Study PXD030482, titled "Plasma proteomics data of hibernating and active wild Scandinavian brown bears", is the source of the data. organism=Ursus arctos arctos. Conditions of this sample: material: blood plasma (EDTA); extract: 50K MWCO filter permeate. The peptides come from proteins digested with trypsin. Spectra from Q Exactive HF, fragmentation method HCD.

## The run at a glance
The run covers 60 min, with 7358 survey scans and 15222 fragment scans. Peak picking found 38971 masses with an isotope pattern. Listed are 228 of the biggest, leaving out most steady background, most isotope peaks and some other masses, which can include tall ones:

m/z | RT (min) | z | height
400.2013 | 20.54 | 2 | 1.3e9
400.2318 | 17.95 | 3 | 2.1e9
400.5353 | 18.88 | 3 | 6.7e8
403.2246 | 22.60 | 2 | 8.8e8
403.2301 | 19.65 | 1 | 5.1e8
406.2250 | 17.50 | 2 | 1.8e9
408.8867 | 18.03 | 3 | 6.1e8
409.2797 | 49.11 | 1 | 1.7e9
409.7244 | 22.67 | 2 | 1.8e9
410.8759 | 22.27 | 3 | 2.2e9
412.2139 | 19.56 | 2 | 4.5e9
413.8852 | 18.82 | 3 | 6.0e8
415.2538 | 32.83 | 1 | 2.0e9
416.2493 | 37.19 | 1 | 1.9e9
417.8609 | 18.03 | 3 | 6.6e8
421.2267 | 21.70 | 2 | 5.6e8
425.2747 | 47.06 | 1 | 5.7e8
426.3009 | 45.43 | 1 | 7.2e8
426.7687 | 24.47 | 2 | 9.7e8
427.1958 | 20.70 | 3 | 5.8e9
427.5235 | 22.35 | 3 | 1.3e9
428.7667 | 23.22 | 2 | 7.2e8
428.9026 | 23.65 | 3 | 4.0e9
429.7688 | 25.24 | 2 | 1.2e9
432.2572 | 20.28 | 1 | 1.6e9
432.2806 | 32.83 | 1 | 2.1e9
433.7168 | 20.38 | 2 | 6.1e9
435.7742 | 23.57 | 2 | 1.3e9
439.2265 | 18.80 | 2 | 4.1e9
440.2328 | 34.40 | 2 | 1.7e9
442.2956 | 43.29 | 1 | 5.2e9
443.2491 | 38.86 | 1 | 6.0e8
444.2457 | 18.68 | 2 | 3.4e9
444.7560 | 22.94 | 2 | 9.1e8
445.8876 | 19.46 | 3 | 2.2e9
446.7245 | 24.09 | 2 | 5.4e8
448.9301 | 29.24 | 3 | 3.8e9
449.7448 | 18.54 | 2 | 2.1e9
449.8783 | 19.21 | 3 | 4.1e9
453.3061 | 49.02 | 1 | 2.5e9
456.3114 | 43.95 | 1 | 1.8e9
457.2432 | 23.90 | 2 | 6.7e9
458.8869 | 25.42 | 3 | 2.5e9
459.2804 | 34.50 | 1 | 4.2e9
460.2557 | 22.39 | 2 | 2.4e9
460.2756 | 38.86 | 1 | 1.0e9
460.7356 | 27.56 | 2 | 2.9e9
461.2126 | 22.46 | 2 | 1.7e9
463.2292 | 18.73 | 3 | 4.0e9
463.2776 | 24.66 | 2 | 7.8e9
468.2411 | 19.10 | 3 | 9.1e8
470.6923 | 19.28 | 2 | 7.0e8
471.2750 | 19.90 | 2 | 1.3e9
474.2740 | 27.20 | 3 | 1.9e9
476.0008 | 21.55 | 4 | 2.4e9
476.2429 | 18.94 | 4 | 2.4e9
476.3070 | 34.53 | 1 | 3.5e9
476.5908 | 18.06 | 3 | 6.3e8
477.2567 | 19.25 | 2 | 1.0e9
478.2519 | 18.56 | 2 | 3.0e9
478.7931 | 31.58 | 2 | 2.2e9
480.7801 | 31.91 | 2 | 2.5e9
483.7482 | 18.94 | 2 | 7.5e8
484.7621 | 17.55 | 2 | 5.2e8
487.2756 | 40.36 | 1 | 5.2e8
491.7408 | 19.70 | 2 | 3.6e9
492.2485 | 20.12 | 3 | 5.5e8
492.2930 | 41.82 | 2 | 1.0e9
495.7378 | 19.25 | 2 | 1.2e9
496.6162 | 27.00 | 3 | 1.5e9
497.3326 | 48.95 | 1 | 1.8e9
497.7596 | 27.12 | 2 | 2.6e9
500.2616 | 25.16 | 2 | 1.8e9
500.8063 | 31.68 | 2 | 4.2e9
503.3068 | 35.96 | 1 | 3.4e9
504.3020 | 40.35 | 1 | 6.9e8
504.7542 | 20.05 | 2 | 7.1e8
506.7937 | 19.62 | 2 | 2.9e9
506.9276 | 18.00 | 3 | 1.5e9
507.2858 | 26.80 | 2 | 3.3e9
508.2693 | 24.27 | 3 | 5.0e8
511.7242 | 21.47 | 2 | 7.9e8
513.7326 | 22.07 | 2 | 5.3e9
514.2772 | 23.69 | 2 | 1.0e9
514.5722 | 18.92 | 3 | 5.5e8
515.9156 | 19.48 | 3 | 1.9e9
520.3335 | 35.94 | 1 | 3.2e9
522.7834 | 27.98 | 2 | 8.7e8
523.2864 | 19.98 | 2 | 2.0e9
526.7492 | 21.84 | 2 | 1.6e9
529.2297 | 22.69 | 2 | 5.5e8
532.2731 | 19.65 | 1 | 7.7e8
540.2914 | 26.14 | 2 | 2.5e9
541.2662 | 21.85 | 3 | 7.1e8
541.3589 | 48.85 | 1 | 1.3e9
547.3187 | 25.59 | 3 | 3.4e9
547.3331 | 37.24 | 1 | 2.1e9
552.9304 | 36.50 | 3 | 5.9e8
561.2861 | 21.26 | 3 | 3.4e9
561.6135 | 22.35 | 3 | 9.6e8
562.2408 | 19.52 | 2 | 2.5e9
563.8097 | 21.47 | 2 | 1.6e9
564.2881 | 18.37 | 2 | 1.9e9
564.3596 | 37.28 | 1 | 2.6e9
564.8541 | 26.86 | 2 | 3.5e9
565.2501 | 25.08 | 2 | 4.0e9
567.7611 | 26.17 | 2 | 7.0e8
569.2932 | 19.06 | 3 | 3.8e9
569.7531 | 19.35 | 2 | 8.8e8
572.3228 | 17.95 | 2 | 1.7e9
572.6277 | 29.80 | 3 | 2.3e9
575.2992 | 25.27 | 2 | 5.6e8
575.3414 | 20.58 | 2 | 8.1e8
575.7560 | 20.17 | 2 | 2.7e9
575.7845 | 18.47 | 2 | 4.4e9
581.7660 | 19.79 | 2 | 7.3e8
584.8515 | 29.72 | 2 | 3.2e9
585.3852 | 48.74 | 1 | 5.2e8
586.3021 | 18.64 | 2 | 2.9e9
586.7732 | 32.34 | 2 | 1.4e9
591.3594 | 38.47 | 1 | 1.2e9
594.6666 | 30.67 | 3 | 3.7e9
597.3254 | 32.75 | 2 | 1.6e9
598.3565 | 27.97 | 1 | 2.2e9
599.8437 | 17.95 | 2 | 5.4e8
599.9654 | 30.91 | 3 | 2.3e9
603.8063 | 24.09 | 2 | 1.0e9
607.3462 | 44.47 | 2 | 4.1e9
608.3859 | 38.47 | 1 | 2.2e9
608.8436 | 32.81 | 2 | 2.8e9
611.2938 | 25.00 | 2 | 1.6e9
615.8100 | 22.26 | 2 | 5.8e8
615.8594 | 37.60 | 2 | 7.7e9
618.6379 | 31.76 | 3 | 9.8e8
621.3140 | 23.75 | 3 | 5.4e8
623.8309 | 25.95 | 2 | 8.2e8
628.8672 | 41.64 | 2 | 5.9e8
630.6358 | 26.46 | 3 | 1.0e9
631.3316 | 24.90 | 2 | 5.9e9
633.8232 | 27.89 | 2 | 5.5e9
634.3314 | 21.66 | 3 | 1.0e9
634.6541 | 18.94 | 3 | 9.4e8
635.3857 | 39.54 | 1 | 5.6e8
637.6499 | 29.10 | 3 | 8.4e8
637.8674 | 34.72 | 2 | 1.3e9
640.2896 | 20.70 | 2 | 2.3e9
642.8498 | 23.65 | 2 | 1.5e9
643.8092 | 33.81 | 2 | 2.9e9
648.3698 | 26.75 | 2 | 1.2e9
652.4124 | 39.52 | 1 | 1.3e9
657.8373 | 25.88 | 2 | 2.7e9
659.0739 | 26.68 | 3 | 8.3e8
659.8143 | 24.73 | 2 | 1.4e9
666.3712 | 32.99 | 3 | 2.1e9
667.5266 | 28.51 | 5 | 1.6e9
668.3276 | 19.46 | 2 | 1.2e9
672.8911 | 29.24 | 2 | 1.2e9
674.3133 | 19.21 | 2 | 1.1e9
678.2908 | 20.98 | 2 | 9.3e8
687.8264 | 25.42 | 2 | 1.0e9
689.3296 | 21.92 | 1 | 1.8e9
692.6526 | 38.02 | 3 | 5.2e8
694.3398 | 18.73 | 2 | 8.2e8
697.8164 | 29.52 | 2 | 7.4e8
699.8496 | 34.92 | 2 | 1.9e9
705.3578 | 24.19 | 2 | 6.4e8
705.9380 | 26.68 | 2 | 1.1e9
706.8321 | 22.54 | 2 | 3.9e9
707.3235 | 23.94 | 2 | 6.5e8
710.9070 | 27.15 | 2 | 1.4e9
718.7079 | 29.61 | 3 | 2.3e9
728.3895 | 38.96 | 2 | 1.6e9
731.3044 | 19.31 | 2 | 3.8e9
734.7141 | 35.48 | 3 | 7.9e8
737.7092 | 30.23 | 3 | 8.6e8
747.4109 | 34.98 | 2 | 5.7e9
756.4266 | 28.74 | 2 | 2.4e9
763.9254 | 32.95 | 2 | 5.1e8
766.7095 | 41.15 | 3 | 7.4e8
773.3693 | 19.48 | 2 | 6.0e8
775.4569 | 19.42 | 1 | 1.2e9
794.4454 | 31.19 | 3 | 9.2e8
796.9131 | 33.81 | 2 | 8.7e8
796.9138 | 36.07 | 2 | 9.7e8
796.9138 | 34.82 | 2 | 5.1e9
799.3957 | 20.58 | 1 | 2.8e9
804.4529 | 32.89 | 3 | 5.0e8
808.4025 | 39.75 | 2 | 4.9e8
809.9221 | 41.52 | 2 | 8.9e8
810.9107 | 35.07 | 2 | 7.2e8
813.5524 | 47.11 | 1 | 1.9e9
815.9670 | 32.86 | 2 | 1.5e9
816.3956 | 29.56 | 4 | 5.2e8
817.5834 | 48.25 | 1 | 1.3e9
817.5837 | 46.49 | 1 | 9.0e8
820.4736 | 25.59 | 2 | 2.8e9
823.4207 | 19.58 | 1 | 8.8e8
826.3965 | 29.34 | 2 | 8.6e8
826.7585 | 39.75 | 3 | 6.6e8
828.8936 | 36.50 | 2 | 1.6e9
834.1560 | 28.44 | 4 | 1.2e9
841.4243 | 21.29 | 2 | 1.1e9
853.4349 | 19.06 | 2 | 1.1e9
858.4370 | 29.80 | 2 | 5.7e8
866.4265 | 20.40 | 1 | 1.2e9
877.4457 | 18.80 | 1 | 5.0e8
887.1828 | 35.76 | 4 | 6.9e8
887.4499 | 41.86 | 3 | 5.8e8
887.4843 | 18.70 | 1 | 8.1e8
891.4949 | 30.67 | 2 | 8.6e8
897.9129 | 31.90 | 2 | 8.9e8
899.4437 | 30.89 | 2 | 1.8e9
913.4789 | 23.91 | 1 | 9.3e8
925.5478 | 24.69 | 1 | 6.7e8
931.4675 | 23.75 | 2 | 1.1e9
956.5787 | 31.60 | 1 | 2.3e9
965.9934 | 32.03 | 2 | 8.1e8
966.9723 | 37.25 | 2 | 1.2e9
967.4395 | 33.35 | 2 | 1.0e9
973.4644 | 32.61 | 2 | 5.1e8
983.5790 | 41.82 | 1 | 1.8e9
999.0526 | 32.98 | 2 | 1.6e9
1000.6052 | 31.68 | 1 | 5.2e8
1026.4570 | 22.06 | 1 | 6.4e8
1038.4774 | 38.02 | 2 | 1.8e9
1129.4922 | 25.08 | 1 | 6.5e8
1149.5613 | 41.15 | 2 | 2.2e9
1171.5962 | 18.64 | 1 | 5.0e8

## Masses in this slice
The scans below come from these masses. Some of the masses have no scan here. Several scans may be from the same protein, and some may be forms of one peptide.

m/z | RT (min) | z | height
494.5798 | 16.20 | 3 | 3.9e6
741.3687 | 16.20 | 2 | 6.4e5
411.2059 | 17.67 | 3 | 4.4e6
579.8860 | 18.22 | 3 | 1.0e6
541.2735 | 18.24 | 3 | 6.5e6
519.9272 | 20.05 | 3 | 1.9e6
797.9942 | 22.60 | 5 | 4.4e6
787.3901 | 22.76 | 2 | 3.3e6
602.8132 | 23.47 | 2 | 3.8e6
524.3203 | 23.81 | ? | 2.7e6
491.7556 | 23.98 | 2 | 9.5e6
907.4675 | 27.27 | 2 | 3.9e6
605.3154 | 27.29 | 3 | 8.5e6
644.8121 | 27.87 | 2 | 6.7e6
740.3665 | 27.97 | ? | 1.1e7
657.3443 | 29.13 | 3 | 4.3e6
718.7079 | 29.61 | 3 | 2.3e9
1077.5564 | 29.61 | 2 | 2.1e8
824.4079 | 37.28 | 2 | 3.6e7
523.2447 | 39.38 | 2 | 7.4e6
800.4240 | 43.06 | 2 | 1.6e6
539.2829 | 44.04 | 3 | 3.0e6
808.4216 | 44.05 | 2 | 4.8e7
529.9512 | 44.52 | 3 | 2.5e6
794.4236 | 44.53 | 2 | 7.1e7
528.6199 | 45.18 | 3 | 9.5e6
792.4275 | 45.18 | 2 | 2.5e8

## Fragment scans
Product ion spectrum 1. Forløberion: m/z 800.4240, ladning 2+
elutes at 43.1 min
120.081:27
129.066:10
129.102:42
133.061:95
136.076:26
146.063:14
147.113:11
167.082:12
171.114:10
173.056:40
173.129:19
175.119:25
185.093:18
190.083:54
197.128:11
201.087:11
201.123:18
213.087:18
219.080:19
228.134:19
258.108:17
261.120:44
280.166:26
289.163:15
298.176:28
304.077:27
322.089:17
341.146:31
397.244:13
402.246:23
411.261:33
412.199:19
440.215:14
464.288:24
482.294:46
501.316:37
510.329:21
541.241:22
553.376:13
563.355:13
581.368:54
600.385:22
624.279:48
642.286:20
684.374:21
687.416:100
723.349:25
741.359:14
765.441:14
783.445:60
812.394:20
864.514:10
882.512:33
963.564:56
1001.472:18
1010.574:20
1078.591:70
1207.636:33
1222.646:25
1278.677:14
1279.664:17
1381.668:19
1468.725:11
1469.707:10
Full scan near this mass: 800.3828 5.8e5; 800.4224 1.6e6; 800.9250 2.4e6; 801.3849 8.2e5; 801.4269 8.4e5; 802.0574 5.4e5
Peptide call: VPSILAW(+15.99)VQETVAGN - highly likely
Protein: Haptoglobin (A0A452S2W8, Ursus americanus)
Interpreted peaks: 133.061 y1+, 173.056 y2-NH3+, 190.083 y2+, 197.128 b2+, 228.134 internal-VAG, 261.120 y3+, 280.166 internal-PSI-H2O, 298.176 internal-PSI, 397.244 b4+, 411.261 internal-PSIL, 510.329 b5+, 553.376 a6+, 563.355 b6-H2O+, 581.368 b6+, 684.374 internal-PSILAW(+15.99), 765.441 b7-H2O+, 783.445 b7+, 882.512 b8+, 1001.472 y9-H2O+, 1010.574 b9+, 1222.646 b11-H2O+

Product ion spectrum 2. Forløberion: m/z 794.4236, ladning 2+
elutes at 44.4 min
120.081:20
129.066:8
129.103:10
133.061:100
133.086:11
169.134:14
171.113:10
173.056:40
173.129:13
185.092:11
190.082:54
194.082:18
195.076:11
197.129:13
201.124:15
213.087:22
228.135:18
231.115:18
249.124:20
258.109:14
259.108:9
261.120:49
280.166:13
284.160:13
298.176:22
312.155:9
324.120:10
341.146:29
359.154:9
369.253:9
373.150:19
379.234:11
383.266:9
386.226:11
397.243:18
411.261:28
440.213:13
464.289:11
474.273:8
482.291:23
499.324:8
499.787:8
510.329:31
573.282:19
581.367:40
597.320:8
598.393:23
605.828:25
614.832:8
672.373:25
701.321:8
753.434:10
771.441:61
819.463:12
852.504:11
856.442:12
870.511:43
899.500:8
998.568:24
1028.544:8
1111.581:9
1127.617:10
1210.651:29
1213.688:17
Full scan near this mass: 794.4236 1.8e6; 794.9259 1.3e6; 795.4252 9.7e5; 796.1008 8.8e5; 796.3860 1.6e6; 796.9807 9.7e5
Relative to scan 1, this peptide measures about 12.00 Da lighter. Shared peaks include that scan's b2+, b4+, b5+, b6+, y1+, y2+ and y3+. Moved by the same mass: that scan's b7+ to 771.441, b8+ to 870.511, b9+ to 998.568.
Peptide call: VPSILAW(+3.99)VQETVAGN - highly likely
Protein: Haptoglobin (A0A452S2W8, Ursus americanus)
Interpreted peaks: 129.066 internal-AG, 133.061 y1+, 169.134 a2+, 171.113 internal-VA, 173.056 y2-NH3+, 173.129 internal-SI-CO, 185.092 internal-PS, 190.082 y2+, 197.129 b2+, 201.124 internal-SI, 228.135 internal-VQ, 258.109 internal-QE, 261.120 y3+, 280.166 internal-PSI-H2O, 284.160 b3+, 298.176 internal-PSI, 341.146 internal-QET-H2O, 359.154 internal-QET, 369.253 a4+, 379.234 b4-H2O+, 397.243 b4+, 411.261 internal-PSIL, 474.273 internal-LAW(+3.99)V, 510.329 b5+, 581.367 b6+, 672.373 internal-PSILAW(+3.99), 753.434 b7-H2O+, 771.441 b7+, 852.504 b8-H2O+, 870.511 b8+, 998.568 b9+, 1127.617 b10+, 1210.651 b11-H2O+

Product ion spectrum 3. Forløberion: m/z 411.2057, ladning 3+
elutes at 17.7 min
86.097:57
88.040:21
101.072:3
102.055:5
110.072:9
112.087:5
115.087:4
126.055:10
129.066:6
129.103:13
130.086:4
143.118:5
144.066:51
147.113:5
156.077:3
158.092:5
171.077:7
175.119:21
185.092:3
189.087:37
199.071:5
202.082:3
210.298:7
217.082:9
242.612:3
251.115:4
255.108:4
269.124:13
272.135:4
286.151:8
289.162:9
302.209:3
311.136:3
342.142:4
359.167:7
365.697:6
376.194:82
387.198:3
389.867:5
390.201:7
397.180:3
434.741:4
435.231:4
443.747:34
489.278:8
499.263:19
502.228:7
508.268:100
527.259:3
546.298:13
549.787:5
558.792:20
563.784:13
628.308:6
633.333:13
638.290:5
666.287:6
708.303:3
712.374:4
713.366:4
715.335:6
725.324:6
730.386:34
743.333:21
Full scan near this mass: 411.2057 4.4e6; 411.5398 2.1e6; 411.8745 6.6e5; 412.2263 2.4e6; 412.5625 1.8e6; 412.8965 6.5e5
Peptide call: DTERPSGISNR - more likely than not
Interpreted peaks: 86.097 immonium L/I, 88.040 a1+, 102.055 immonium E, 112.087 immonium R-NH3, 158.092 y1-NH3+, 175.119 y1+, 185.092 internal-PS, 189.087 a2+, 199.071 b2-H2O+, 202.082 internal-SN, 217.082 b2+, 242.612 b4-H2O++, 272.135 y2-NH3+, 286.151 internal-ER, 289.162 y2+, 359.167 y3-NH3+, 365.697 y7++, 376.194 y3+, 387.198 internal-TER, 434.741 y8-H2O++, 435.231 y8-NH3++, 443.747 y8++, 489.278 y4+, 499.263 y9-H2O++, 502.228 b4+, 508.268 y9++, 546.298 y5+, 549.787 y10-H2O++, 558.792 y10++, 633.333 y6+, 712.374 y7-H2O+, 715.335 a7+, 725.324 b7-H2O+, 730.386 y7+, 743.333 b7+

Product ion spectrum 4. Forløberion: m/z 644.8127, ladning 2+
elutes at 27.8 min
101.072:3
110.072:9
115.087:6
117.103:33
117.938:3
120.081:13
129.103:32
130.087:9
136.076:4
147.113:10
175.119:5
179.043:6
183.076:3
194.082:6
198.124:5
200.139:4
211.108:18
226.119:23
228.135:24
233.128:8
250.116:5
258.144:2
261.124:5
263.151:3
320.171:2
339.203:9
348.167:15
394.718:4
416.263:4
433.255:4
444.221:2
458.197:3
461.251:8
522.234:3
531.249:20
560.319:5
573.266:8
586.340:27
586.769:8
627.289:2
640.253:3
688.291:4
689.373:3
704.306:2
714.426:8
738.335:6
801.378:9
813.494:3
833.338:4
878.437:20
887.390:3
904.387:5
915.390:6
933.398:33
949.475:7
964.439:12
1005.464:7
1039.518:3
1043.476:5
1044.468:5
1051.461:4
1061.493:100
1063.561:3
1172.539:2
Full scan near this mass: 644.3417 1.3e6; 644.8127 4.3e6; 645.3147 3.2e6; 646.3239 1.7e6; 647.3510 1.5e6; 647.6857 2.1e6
Peptide call: unknown

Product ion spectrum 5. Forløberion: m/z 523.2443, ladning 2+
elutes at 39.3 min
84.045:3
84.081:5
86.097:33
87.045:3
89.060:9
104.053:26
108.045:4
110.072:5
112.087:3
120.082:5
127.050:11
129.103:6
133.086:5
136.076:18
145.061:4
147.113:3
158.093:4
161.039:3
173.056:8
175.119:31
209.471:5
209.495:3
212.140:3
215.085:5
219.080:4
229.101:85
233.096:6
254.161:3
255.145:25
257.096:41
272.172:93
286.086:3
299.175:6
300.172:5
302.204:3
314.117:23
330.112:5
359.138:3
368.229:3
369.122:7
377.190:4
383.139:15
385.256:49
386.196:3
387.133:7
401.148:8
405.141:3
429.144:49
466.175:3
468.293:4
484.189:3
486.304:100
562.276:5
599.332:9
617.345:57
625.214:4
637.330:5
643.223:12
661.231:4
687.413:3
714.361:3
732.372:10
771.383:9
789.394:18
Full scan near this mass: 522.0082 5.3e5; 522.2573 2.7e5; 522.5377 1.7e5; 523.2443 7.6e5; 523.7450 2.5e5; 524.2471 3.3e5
Peptide call: C(+39.99)LGDMTLPR - more likely than not
Protein: Afamin (AFM, A0A452RML3, Ursus americanus), if the peptide is right
Interpreted peaks: 86.097 immonium L/I, 104.053 immonium M, 112.087 immonium R-NH3, 145.061 internal-GD-CO, 158.093 y1-NH3+, 173.056 internal-GD, 175.119 y1+, 215.085 internal-MT-H2O, 229.101 a2+, 233.096 internal-MT, 254.161 y2-H2O+, 255.145 y2-NH3+, 257.096 b2+, 272.172 y2+, 300.172 y5-H2O++, 314.117 b3+, 368.229 y3-NH3+, 385.256 y3+, 386.196 y7-H2O++, 401.148 a4+, 405.141 internal-GDMT, 429.144 b4+, 468.293 y4-H2O+, 486.304 y4+, 599.332 y5-H2O+, 617.345 y5+, 643.223 b6-H2O+, 661.231 b6+, 714.361 y6-H2O+, 732.372 y6+, 771.383 y7-H2O+, 789.394 y7+

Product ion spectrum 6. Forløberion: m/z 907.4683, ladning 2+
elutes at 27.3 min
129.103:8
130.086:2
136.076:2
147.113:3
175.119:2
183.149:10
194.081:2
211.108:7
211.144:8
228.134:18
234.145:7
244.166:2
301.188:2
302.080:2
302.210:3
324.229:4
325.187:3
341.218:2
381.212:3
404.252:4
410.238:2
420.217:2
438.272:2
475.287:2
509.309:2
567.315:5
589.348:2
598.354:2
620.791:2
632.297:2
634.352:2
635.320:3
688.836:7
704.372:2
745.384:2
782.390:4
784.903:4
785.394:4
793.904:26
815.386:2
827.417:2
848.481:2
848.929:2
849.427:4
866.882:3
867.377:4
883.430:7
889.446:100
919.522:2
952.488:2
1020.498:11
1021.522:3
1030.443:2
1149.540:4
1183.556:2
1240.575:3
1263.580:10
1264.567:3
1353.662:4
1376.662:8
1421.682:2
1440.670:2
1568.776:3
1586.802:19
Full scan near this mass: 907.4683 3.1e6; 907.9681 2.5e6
Peptide call: VQPILNEHTFC(+57.02)AGLSK - almost certain
Protein: Haptoglobin (A0A452S2W8, Ursus americanus)
Interpreted peaks: 129.103 y1-H2O+, 130.086 y1-NH3+, 147.113 y1+, 183.149 internal-PI-CO, 211.108 b2-NH3+, 211.144 internal-PI, 228.134 b2+, 234.145 y2+, 324.229 internal-PIL, 325.187 b3+, 341.218 internal-ILN, 404.252 y4+, 438.272 b4+, 475.287 y5+, 567.315 internal-PILNE, 632.297 y11++, 635.320 y6+, 688.836 y12++, 704.372 internal-PILNEH, 745.384 y13++, 782.390 y7+, 784.903 y14-H2O++, 785.394 y14-NH3++, 793.904 y14++, 848.929 y15-H2O++, 849.427 y15-NH3++, 883.430 y8+, 1020.498 y9+, 1149.540 y10+, 1263.580 y11+, 1376.662 y12+, 1586.802 y14+

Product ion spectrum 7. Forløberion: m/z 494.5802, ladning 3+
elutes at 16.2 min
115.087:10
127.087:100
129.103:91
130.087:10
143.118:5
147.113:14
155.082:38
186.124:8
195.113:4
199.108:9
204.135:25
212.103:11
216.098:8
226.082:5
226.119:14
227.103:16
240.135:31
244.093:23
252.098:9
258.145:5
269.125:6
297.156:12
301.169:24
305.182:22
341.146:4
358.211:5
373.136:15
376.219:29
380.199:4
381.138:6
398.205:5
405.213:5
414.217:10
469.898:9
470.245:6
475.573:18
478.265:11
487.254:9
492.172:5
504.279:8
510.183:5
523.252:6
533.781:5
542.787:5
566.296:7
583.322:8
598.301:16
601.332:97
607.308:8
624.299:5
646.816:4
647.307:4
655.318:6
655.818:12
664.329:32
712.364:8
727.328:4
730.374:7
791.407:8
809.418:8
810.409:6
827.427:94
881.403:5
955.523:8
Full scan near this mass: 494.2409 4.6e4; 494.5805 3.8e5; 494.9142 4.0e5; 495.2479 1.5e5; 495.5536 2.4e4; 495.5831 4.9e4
Peptide call: GPNEEKPEPQATGK - almost certain
Protein: Trans-golgi network protein 2 (A0A452SU43, Ursus americanus)
Interpreted peaks: 127.087 a2+, 129.103 y1-H2O+, 130.087 y1-NH3+, 147.113 y1+, 155.082 b2+, 186.124 y2-H2O+, 199.108 internal-PE-CO, 204.135 y2+, 212.103 internal-PN, 216.098 internal-NE-CO, 226.082 internal-NE-H2O, 226.119 internal-PQ, 227.103 internal-PE, 240.135 internal-EK-H2O, 244.093 internal-NE, 252.098 b3-NH3+, 258.145 internal-EK, 269.125 b3+, 297.156 internal-PQA, 301.169 y6++, 305.182 y3+, 341.146 internal-PNE, 358.211 y4-H2O+, 373.136 internal-NEE, 376.219 y4+, 381.138 b4-NH3+, 398.205 internal-PQAT, 405.213 y8-H2O++, 414.217 y8++, 475.573 y13+++, 478.265 y9++, 487.254 y5-NH3+, 504.279 y5+, 510.183 b5-NH3+, 523.252 internal-PEPQA, 533.781 y10-H2O++, 542.787 y10++, 583.322 y6-H2O+, 598.301 y11-H2O++, 601.332 y6+, 607.308 y11++, 624.299 internal-PEPQAT, 655.318 y12-H2O++, 655.818 y12-NH3++, 664.329 y12++, 712.364 y7-H2O+, 730.374 y7+, 809.418 y8-H2O+, 827.427 y8+, 881.403 b8+, 955.523 y9+

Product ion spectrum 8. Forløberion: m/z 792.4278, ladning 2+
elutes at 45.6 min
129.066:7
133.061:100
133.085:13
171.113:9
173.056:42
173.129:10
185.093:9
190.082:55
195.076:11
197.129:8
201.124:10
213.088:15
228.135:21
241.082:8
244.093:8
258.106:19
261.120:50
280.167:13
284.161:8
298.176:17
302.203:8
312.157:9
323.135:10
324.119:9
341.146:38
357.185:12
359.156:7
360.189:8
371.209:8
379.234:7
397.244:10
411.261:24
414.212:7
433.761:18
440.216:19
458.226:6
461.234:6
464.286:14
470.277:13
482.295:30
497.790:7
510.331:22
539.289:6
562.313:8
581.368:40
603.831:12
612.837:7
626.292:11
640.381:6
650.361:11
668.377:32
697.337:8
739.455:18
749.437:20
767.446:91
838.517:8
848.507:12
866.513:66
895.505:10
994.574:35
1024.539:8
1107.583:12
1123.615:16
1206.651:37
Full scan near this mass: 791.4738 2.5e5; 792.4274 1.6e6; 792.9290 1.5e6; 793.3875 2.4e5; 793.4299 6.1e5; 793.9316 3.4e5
Relative to scan 2, the neutral mass is about 3.99 Da lighter. Recurring here: scan 2's b2+, b3+, b4+, b5+, b6+, y1+, y2+ and y3+. Moved by the same mass: that scan's b7+ to 767.446, b8+ to 866.513, b9+ to 994.574, b10+ to 1123.615.
Peptide call: VPSILAWVQETVAGN - almost certain
Protein: Haptoglobin (A0A452S2W8, Ursus americanus)
Interpreted peaks: 129.066 internal-AG, 133.061 y1+, 171.113 internal-VA, 173.056 y2-NH3+, 173.129 internal-SI-CO, 185.093 internal-PS, 190.082 y2+, 197.129 b2+, 201.124 internal-SI, 228.135 internal-VQ, 244.093 y3-NH3+, 258.106 internal-QE, 261.120 y3+, 280.167 internal-PSI-H2O, 284.161 b3+, 298.176 internal-PSI, 341.146 internal-QET-H2O, 359.156 internal-QET, 360.189 y4+, 371.209 internal-LAW, 379.234 b4-H2O+, 397.244 b4+, 411.261 internal-PSIL, 414.212 internal-WVQ, 458.226 internal-VQET, 461.234 y5+, 470.277 internal-LAWV, 482.295 internal-PSILA, 510.331 b5+, 581.368 b6+, 668.377 internal-PSILAW, 739.455 a7+, 749.437 b7-H2O+, 767.446 b7+, 838.517 a8+, 848.507 b8-H2O+, 866.513 b8+, 994.574 b9+, 1123.615 b10+, 1206.651 b11-H2O+

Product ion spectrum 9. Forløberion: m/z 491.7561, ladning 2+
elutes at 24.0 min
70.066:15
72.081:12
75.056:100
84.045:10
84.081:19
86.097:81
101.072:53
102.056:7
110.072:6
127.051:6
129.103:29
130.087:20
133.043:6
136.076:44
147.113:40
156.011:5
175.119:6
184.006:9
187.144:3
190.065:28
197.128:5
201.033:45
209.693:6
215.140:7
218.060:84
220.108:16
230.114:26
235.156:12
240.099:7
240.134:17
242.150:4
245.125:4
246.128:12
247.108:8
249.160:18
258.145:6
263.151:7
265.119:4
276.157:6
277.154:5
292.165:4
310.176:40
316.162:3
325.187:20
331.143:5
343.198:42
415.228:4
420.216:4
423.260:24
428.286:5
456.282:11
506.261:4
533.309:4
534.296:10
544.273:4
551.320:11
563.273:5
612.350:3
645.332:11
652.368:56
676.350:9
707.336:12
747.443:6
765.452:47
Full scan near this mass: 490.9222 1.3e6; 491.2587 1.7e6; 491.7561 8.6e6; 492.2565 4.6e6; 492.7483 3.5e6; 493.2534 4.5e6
Peptide call: GC(+57.02)LTQLYK - almost certain
Protein: Plasma kallikrein (KLKB1, A0A452RK69, Ursus americanus)
Interpreted peaks: 84.045 immonium Q-NH3, 84.081 immonium K-NH3, 86.097 immonium L/I, 101.072 immonium Q, 129.103 y1-H2O+, 130.087 y1-NH3+, 133.043 immonium C(cam), 136.076 immonium Y, 147.113 y1+, 187.144 internal-LT-CO, 190.065 a2+, 197.128 internal-LT-H2O, 215.140 internal-LT, 218.060 b2+, 230.114 internal-TQ, 242.150 internal-QL, 249.160 internal-LY-CO, 277.154 internal-LY, 292.165 y2-H2O+, 310.176 y2+, 325.187 internal-LTQ-H2O, 331.143 b3+, 343.198 internal-LTQ, 423.260 y3+, 456.282 internal-LTQL, 506.261 internal-TQLY, 533.309 y4-H2O+, 534.296 y4-NH3+, 551.320 y4+, 652.368 y5+, 747.443 y6-H2O+, 765.452 y6+

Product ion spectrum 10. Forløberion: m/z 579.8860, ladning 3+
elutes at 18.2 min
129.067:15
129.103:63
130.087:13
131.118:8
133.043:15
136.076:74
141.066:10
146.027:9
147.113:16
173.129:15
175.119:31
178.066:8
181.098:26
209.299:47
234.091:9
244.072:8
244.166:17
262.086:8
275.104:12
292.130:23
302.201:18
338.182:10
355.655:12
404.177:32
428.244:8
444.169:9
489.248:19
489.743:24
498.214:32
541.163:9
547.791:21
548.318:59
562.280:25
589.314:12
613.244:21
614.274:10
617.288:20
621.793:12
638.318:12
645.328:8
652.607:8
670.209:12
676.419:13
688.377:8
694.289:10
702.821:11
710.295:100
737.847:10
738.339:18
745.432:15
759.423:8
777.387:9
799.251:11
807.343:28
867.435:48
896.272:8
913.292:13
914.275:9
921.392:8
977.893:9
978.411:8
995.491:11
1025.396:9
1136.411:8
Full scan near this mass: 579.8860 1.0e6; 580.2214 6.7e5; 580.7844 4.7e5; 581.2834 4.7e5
Peptide call: EC(+57.02)C(+57.02)HTENPPDC(+57.02)YR - almost certain
Protein: Afamin (AFM, A0A452RML3, Ursus americanus)
Interpreted peaks: 133.043 immonium C(cam), 136.076 immonium Y, 175.119 y1+, 262.086 a2+, 338.182 y2+, 355.655 y5++, 404.177 y6++, 498.214 y3+, 613.244 y4+, 670.209 b5-H2O+, 710.295 y5+, 799.251 b6-H2O+, 807.343 y6+, 913.292 b7-H2O+, 914.275 b7-NH3+, 921.392 y7+

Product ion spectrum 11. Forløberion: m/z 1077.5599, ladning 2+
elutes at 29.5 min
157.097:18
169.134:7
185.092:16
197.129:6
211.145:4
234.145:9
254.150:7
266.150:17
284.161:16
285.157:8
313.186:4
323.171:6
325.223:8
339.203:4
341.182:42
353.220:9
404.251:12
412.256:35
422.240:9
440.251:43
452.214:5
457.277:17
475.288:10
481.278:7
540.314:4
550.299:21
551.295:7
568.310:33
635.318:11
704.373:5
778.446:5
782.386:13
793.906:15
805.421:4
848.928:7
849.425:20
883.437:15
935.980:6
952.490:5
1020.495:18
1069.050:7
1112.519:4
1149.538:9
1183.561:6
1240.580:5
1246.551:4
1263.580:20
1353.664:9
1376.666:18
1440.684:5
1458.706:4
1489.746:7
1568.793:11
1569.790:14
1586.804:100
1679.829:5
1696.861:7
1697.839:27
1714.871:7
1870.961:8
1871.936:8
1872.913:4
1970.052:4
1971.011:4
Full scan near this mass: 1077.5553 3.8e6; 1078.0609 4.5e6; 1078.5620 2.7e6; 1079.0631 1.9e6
Against scan 6, this peptide measures about 340.18 Da heavier. Shared peaks include scan 6's y7+, y8+, y9+, y10+, y11+, y12+, y14+ and y14++. Moved by the same mass: scan 6's b2+ to 568.310 (b6+ here), b4+ to 778.446 (b8+ here).
Peptide call: SPVGVQPILNEHTFC(+57.02)AGLSK - almost certain
Protein: Haptoglobin (A0A452S2W8, Ursus americanus)
Interpreted peaks: 157.097 a2+, 169.134 internal-PV-CO, 185.092 b2+, 197.129 internal-PV, 211.145 internal-PI, 234.145 y2+, 254.150 internal-PVG, 266.150 b3-H2O+, 284.161 b3+, 285.157 internal-GVQ, 313.186 a4+, 323.171 b4-H2O+, 339.203 internal-QPI, 341.182 b4+, 353.220 internal-PVGV, 404.251 y4+, 412.256 a5+, 422.240 b5-H2O+, 440.251 b5+, 457.277 y5-H2O+, 475.288 y5+, 481.278 internal-PVGVQ, 540.314 a6+, 550.299 b6-H2O+, 568.310 b6+, 635.318 y6+, 704.373 internal-PILNEH, 778.446 b8+, 782.386 y7+, 793.906 y14++, 848.928 y15-H2O++, 849.425 y15-NH3++, 883.437 y8+, 935.980 y17++, 1020.495 y9+, 1069.050 p-NH3++, 1149.538 y10+, 1246.551 y11-NH3+, 1263.580 y11+, 1376.666 y12+, 1489.746 y13+, 1568.793 y14-H2O+, 1569.790 y14-H2O+ isotope, 1586.804 y14+, 1679.829 b15+, 1696.861 y15-H2O+, 1697.839 y15-NH3+, 1714.871 y15+, 1870.961 y17+

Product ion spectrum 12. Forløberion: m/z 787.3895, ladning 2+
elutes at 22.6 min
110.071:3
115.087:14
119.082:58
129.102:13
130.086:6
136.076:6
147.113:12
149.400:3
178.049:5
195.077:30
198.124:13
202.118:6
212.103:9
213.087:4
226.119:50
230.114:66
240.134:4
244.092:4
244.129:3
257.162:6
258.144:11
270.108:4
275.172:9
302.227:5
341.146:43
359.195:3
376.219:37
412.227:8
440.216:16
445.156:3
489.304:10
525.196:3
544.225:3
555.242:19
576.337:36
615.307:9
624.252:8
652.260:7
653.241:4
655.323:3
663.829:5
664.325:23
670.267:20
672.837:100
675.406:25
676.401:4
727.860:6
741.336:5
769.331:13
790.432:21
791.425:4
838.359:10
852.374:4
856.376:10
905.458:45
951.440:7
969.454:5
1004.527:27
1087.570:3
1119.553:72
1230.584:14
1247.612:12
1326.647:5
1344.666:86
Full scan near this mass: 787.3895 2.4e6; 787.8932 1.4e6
Peptide call: TQPQDVDDVSITQK - almost certain
Protein: Afamin (AFM, A0A452RML3, Ursus americanus)
Interpreted peaks: 129.102 y1-H2O+, 130.086 y1-NH3+, 147.113 y1+, 198.124 internal-QP-CO, 202.118 a2+, 212.103 b2-H2O+, 213.087 b2-NH3+, 226.119 internal-QP, 230.114 b2+, 244.092 internal-QD, 257.162 y2-H2O+, 258.144 y2-NH3+, 275.172 y2+, 341.146 internal-PQD, 359.195 y3-NH3+, 376.219 y3+, 440.216 internal-PQDV, 445.156 internal-DVDD, 489.304 y4+, 555.242 internal-PQDVD, 576.337 y5+, 615.307 y11-H2O++, 663.829 y12-H2O++, 664.325 y12-NH3++, 670.267 internal-PQDVDD, 672.837 y12++, 675.406 y6+, 727.860 y13-H2O++, 790.432 y7+, 905.458 y8+, 1004.527 y9+, 1119.553 y10+, 1230.584 y11-NH3+, 1247.612 y11+, 1326.647 y12-H2O+, 1344.666 y12+

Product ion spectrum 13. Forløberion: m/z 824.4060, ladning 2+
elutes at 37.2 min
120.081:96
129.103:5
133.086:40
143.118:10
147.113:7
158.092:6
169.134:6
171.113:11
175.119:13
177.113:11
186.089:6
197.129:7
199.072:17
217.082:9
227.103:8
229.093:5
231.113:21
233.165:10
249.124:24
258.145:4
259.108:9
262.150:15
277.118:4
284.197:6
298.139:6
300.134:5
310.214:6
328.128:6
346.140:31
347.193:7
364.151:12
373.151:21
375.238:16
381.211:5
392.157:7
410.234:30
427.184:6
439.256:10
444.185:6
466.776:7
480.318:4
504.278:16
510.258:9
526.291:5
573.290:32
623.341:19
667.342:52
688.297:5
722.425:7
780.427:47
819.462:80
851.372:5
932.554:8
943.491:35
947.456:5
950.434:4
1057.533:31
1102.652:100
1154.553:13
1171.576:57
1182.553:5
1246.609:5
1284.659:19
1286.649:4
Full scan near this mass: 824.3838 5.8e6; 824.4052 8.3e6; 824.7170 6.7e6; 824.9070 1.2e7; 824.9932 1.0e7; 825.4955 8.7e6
Peptide call: ESFLNNYIYEISR - almost certain
Protein: Afamin (AFM, A0A452RML3, Ursus americanus)
Interpreted peaks: 120.081 immonium F, 158.092 y1-NH3+, 175.119 y1+, 199.072 b2-H2O+, 217.082 b2+, 229.093 internal-NN, 262.150 y2+, 346.140 b3-H2O+, 364.151 b3+, 375.238 y3+, 392.157 internal-NNY, 504.278 y4+, 667.342 y5+, 688.297 b6-NH3+, 780.427 y6+, 943.491 y7+, 1057.533 y8+, 1154.553 y9-NH3+, 1171.576 y9+, 1284.659 y10+
Looks chimeric with: EFNAETFTFHADLC(+57.02)TLPEAEK, charge 3, m/z 824.05; its peaks: 147.113 y1+, 277.118 b2+, 347.193 y3+, 573.290 y5+, 947.456 y8+, 1246.609 y11+

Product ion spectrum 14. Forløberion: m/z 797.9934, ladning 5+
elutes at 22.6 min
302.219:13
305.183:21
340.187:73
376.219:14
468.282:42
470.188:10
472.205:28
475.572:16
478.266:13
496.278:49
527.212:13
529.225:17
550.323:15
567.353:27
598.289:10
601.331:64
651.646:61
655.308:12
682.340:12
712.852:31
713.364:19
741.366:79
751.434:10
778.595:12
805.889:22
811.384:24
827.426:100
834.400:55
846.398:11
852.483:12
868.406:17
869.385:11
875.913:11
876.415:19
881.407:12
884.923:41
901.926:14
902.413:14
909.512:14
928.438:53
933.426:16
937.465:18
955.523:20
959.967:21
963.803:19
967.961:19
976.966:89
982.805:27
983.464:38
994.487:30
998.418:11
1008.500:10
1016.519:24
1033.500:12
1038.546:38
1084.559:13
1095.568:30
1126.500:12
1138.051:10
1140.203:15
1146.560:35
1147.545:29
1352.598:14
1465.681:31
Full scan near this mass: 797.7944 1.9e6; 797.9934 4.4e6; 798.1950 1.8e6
Peptide call: VKPELPSTGEGPNEEKPELPSTGEGPNEEKPEPQATGK as its M+2 isotope - almost certain
Protein: Trans-golgi network protein 2 (A0A452SU43, Ursus americanus)
Interpreted peaks: 305.183 y3+, 340.187 internal-PEL, 376.219 y4+, 468.282 internal-KPEL, 470.188 internal-PNEE, 472.205 internal-PSTGE, 475.572 y13+++, 478.266 y9++, 529.225 internal-PSTGEG, 550.323 b5-NH3+, 567.353 b5+, 601.331 y6+, 651.646 y19+++, 712.852 y13++, 741.366 y14++, 751.434 b7+, 805.889 y15++, 827.426 y8+, 834.400 y16++, 852.483 b8+, 875.913 y17-H2O++, 876.415 y17-NH3++, 884.923 y17++, 909.512 b9+, 928.438 y18++, 955.523 y9+, 959.967 b18++, 963.803 y27+++, 967.961 y19-H2O++, 976.966 y19++, 982.805 y28+++, 1016.519 b19++, 1033.500 y20++, 1038.546 b10+, 1084.559 y10+, 1095.568 b11+, 1138.051 y22-NH3++, 1146.560 y22++

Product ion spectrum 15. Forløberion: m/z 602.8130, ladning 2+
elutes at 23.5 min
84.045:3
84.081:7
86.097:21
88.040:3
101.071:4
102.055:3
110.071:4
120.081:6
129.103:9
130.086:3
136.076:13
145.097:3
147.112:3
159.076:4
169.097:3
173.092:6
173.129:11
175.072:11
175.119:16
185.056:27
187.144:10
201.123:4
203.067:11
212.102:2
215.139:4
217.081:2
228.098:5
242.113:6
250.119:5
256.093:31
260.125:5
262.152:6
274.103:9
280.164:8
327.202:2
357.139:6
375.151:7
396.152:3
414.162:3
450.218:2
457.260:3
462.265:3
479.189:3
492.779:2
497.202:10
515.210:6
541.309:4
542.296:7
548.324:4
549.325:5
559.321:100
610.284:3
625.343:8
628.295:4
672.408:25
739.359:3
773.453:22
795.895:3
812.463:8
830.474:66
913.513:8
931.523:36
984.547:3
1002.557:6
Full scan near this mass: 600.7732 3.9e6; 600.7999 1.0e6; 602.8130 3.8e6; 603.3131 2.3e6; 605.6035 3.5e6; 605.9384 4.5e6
Peptide call: DSATGTLPTVSR - almost certain
Protein: Plasma kallikrein (KLKB1, A0A452RK69, Ursus americanus)
Interpreted peaks: 86.097 immonium L/I, 88.040 a1+, 145.097 internal-AT-CO, 159.076 internal-SA, 173.092 internal-AT, 173.129 internal-TV-CO, 175.072 a2+, 175.119 y1+, 185.056 b2-H2O+, 187.144 internal-TL-CO, 201.123 internal-TV, 203.067 b2+, 215.139 internal-TL, 242.113 internal-SAT-H2O, 256.093 b3-H2O+, 260.125 internal-SAT, 262.152 y2+, 274.103 b3+, 357.139 b4-H2O+, 375.151 b4+, 414.162 b5-H2O+, 457.260 y9-H2O++, 462.265 y4+, 492.779 y10-H2O++, 515.210 b6-H2O+, 541.309 y5-H2O+, 542.296 y5-NH3+, 559.321 y5+, 628.295 b7-H2O+, 672.408 y6+, 773.453 y7+, 812.463 y8-H2O+, 830.474 y8+, 913.513 y9-H2O+, 931.523 y9+, 984.547 y10-H2O+, 1002.557 y10+

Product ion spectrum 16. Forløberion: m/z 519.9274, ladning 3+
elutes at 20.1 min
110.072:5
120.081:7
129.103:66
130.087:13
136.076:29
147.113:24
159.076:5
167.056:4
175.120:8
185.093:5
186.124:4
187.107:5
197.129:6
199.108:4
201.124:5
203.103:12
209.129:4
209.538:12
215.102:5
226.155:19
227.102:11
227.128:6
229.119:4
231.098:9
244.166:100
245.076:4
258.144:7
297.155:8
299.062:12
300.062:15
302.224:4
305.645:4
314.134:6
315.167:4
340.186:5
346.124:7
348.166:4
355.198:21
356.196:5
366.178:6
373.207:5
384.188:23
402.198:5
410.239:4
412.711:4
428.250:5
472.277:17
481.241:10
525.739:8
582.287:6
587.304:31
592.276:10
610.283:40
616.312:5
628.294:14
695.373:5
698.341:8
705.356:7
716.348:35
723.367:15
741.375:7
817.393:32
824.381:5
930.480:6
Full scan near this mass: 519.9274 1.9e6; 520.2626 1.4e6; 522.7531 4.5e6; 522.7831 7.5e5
Peptide call: EGKSPELTEDVEPK - almost certain
Protein: Trans-golgi network protein 2 (A0A452SU43, Ursus americanus)
Interpreted peaks: 129.103 y1-H2O+, 130.087 y1-NH3+, 147.113 y1+, 159.076 a2+, 185.093 internal-SP, 186.124 internal-GK, 187.107 y3++, 199.108 internal-PE-CO, 201.124 internal-VE-CO, 203.103 internal-TE-CO, 215.102 internal-DV, 226.155 y2-H2O+, 227.102 internal-PE, 229.119 internal-VE, 231.098 internal-TE, 244.166 y2+, 245.076 internal-ED, 297.155 b3-H2O+, 305.645 b6-H2O++, 314.134 internal-SPE, 315.167 b3+, 340.186 internal-PEL, 346.124 internal-TED, 355.198 y3-H2O+, 373.207 y3+, 384.188 b4-H2O+, 402.198 b4+, 412.711 b8-H2O++, 472.277 y4+, 481.241 b5-H2O+, 587.304 y5+, 610.283 b6-H2O+, 628.294 b6+, 698.341 y6-H2O+, 716.348 y6+, 723.367 b7-H2O+, 741.375 b7+, 817.393 y7+, 930.480 y8+

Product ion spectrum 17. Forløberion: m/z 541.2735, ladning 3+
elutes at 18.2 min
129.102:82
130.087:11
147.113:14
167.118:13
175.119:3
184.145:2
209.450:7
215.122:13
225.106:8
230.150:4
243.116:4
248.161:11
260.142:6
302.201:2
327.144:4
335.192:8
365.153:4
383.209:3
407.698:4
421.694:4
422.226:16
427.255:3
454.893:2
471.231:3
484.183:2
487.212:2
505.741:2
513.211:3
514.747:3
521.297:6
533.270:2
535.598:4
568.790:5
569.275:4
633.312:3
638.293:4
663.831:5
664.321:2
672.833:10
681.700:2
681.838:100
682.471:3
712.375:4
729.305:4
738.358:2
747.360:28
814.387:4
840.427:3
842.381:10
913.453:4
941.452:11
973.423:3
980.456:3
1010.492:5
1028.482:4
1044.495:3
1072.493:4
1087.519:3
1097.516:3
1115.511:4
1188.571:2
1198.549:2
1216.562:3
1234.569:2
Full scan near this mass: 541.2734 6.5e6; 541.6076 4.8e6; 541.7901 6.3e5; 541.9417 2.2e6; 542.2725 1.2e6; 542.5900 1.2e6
Peptide call: KMPERGEC(+57.02)IVSSTK - almost certain
Protein: Afamin (AFM, A0A452RML3, Ursus americanus)
Interpreted peaks: 129.102 y1-H2O+, 130.087 y1-NH3+, 147.113 y1+, 230.150 y2-H2O+, 243.116 b2-NH3+, 248.161 y2+, 260.142 b2+, 335.192 y3+, 422.226 y4+, 454.893 y12+++, 521.297 y5+, 535.598 p-NH3+++, 568.790 y10++, 633.312 y11++, 672.833 y12-H2O++, 681.838 y12++, 738.358 b13++, 747.360 y13++

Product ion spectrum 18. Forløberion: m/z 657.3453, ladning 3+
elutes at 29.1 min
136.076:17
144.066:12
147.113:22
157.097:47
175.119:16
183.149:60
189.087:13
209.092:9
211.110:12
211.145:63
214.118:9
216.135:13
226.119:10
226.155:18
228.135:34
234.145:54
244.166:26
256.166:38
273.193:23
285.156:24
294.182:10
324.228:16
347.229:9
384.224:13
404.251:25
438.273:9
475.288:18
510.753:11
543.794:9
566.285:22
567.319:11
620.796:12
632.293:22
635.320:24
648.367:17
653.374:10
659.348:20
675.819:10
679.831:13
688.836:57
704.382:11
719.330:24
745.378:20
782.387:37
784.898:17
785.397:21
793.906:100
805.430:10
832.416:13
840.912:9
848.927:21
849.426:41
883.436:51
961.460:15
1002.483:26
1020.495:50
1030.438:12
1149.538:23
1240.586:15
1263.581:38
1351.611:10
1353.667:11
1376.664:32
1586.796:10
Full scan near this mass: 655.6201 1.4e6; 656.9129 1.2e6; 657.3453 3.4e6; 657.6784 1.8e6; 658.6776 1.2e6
Relative to scan 6, the neutral mass is about 156.09 Da heavier. Recurring here: scan 6's y10+, y11+, y11++, y12+, y12++, y13++, y14+ and y14++. Moved by the same mass: that scan's b2+ to 384.224 (b4+ here).
Peptide call: VGVQPILNEHTFC(+57.02)AGLSK - almost certain
Protein: Haptoglobin (A0A452S2W8, Ursus americanus)
Interpreted peaks: 147.113 y1+, 157.097 b2+, 183.149 internal-PI-CO, 211.145 internal-PI, 216.135 y2-H2O+, 226.119 internal-QP, 228.135 internal-VQ, 234.145 y2+, 256.166 b3+, 285.156 internal-GVQ, 324.228 internal-PIL, 347.229 y3+, 384.224 b4+, 404.251 y4+, 438.273 internal-VQPI, 475.288 y5+, 510.753 y9++, 567.319 internal-PILNE, 632.293 y11++, 635.320 y6+, 659.348 b12-H2O++, 679.831 y12-H2O++, 688.836 y12++, 745.378 y13++, 782.387 y7+, 784.898 y14-H2O++, 785.397 y14-NH3++, 793.906 y14++, 848.927 y15-H2O++, 849.426 y15-NH3++, 883.436 y8+, 1002.483 y9-H2O+, 1020.495 y9+, 1149.538 y10+, 1263.581 y11+, 1376.664 y12+, 1586.796 y14+

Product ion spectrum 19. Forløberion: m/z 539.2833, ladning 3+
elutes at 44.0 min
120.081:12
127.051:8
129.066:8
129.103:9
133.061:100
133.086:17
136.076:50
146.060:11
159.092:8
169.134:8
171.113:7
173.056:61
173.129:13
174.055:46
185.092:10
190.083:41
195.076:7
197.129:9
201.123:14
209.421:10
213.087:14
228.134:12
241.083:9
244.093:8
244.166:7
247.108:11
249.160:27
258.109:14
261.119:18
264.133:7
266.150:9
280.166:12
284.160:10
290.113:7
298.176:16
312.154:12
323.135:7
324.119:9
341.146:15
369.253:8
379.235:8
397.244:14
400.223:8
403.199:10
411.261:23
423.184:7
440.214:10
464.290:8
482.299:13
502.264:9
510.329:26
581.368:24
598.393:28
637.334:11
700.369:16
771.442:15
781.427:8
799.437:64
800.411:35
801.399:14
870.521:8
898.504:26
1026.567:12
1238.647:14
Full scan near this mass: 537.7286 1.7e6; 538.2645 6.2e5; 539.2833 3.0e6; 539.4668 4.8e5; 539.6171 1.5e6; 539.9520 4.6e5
Relative to scan 8, this peptide measures about 31.99 Da heavier. The peaks in common include that scan's b2+, b3+, b4+, b5+, b6+, y1+, y2+ and y3+. Shifted by that mass: that scan's b7+ to 799.437, b8+ to 898.504, b9+ to 1026.567.
Peptide call: VPSILAW(+31.99)VQETVAGN - highly likely
Protein: Haptoglobin (A0A452S2W8, Ursus americanus)
Interpreted peaks: 129.066 internal-AG, 133.061 y1+, 159.092 immonium W, 169.134 a2+, 171.113 internal-VA, 173.056 y2-NH3+, 173.129 internal-SI-CO, 185.092 internal-PS, 190.083 y2+, 197.129 b2+, 201.123 internal-SI, 228.134 internal-VQ, 244.093 y3-NH3+, 258.109 internal-QE, 261.119 y3+, 266.150 b3-H2O+, 280.166 internal-PSI-H2O, 284.160 b3+, 290.113 internal-AW(+31.99), 298.176 internal-PSI, 369.253 a4+, 379.235 b4-H2O+, 397.244 b4+, 403.199 internal-LAW(+31.99), 411.261 internal-PSIL, 482.299 internal-PSILA, 502.264 internal-LAW(+31.99)V, 510.329 b5+, 581.368 b6+, 700.369 internal-PSILAW(+31.99), 771.442 a7+, 781.427 b7-H2O+, 799.437 b7+, 898.504 b8+, 1026.567 b9+, 1238.647 b11-H2O+

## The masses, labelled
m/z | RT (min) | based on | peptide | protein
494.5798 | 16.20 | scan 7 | GPNEEKPEPQATGK | Trans-golgi network protein 2 (A0A452SU43)
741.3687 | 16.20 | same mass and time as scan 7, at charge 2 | GPNEEKPEPQATGK | Trans-golgi network protein 2 (A0A452SU43)
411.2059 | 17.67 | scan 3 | DTERPSGISNR (uncertain) | -
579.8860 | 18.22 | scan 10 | EC(+57.02)C(+57.02)HTENPPDC(+57.02)YR | AFM
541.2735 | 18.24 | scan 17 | KMPERGEC(+57.02)IVSSTK | AFM
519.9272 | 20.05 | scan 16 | EGKSPELTEDVEPK | Trans-golgi network protein 2 (A0A452SU43)
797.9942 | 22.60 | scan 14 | VKPELPSTGEGPNEEKPELPSTGEGPNEEKPEPQATGK as its M+2 isotope | Trans-golgi network protein 2 (A0A452SU43)
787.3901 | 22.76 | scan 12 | TQPQDVDDVSITQK | AFM
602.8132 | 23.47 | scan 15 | DSATGTLPTVSR | KLKB1
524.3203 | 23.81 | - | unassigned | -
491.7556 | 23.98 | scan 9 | GC(+57.02)LTQLYK | KLKB1
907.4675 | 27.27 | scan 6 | VQPILNEHTFC(+57.02)AGLSK | Haptoglobin (A0A452S2W8)
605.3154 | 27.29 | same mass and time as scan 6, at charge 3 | VQPILNEHTFC(+57.02)AGLSK | Haptoglobin (A0A452S2W8)
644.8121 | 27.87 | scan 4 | unassigned | -
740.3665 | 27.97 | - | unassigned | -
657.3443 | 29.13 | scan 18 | VGVQPILNEHTFC(+57.02)AGLSK | Haptoglobin (A0A452S2W8)
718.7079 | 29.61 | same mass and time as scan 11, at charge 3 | SPVGVQPILNEHTFC(+57.02)AGLSK | Haptoglobin (A0A452S2W8)
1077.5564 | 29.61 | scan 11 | SPVGVQPILNEHTFC(+57.02)AGLSK | Haptoglobin (A0A452S2W8)
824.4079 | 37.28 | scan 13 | ESFLNNYIYEISR | AFM
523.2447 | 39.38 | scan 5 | C(+39.99)LGDMTLPR (uncertain) | AFM, if the peptide is right
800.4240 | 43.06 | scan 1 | VPSILAW(+15.99)VQETVAGN | Haptoglobin (A0A452S2W8)
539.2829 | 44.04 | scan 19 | VPSILAW(+31.99)VQETVAGN | Haptoglobin (A0A452S2W8)
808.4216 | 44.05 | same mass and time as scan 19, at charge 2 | VPSILAW(+31.99)VQETVAGN | Haptoglobin (A0A452S2W8)
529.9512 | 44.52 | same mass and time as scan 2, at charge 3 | VPSILAW(+3.99)VQETVAGN | Haptoglobin (A0A452S2W8)
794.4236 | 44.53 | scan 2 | VPSILAW(+3.99)VQETVAGN | Haptoglobin (A0A452S2W8)
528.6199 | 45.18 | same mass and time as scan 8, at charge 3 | VPSILAWVQETVAGN | Haptoglobin (A0A452S2W8)
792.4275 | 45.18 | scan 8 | VPSILAWVQETVAGN | Haptoglobin (A0A452S2W8)

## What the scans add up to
- Scans 1, 2, 6, 8, 11, 18 and 19: 4 peptides of Haptoglobin (A0A452S2W8, Ursus americanus). These scans cover residues 266-285 and 332-346 of its 346 residues.
- Scans 7, 14 and 16: 3 peptides of Trans-golgi network protein 2 (A0A452SU43, Ursus americanus). These scans cover residues 26-63 and 259-272 of its 413 residues.
- Scans 9 and 15: 2 peptides of Plasma kallikrein (KLKB1, A0A452RK69, Ursus americanus). These scans cover residues 20-27 and 81-92 of its 634 residues.
- Scans 10, 12, 13 and 17: 4 peptides of Afamin (AFM, A0A452RML3, Ursus americanus). These scans cover residues 24-37, 156-168, 306-319 and 383-395 of its 604 residues. Scan 5 may belong here too.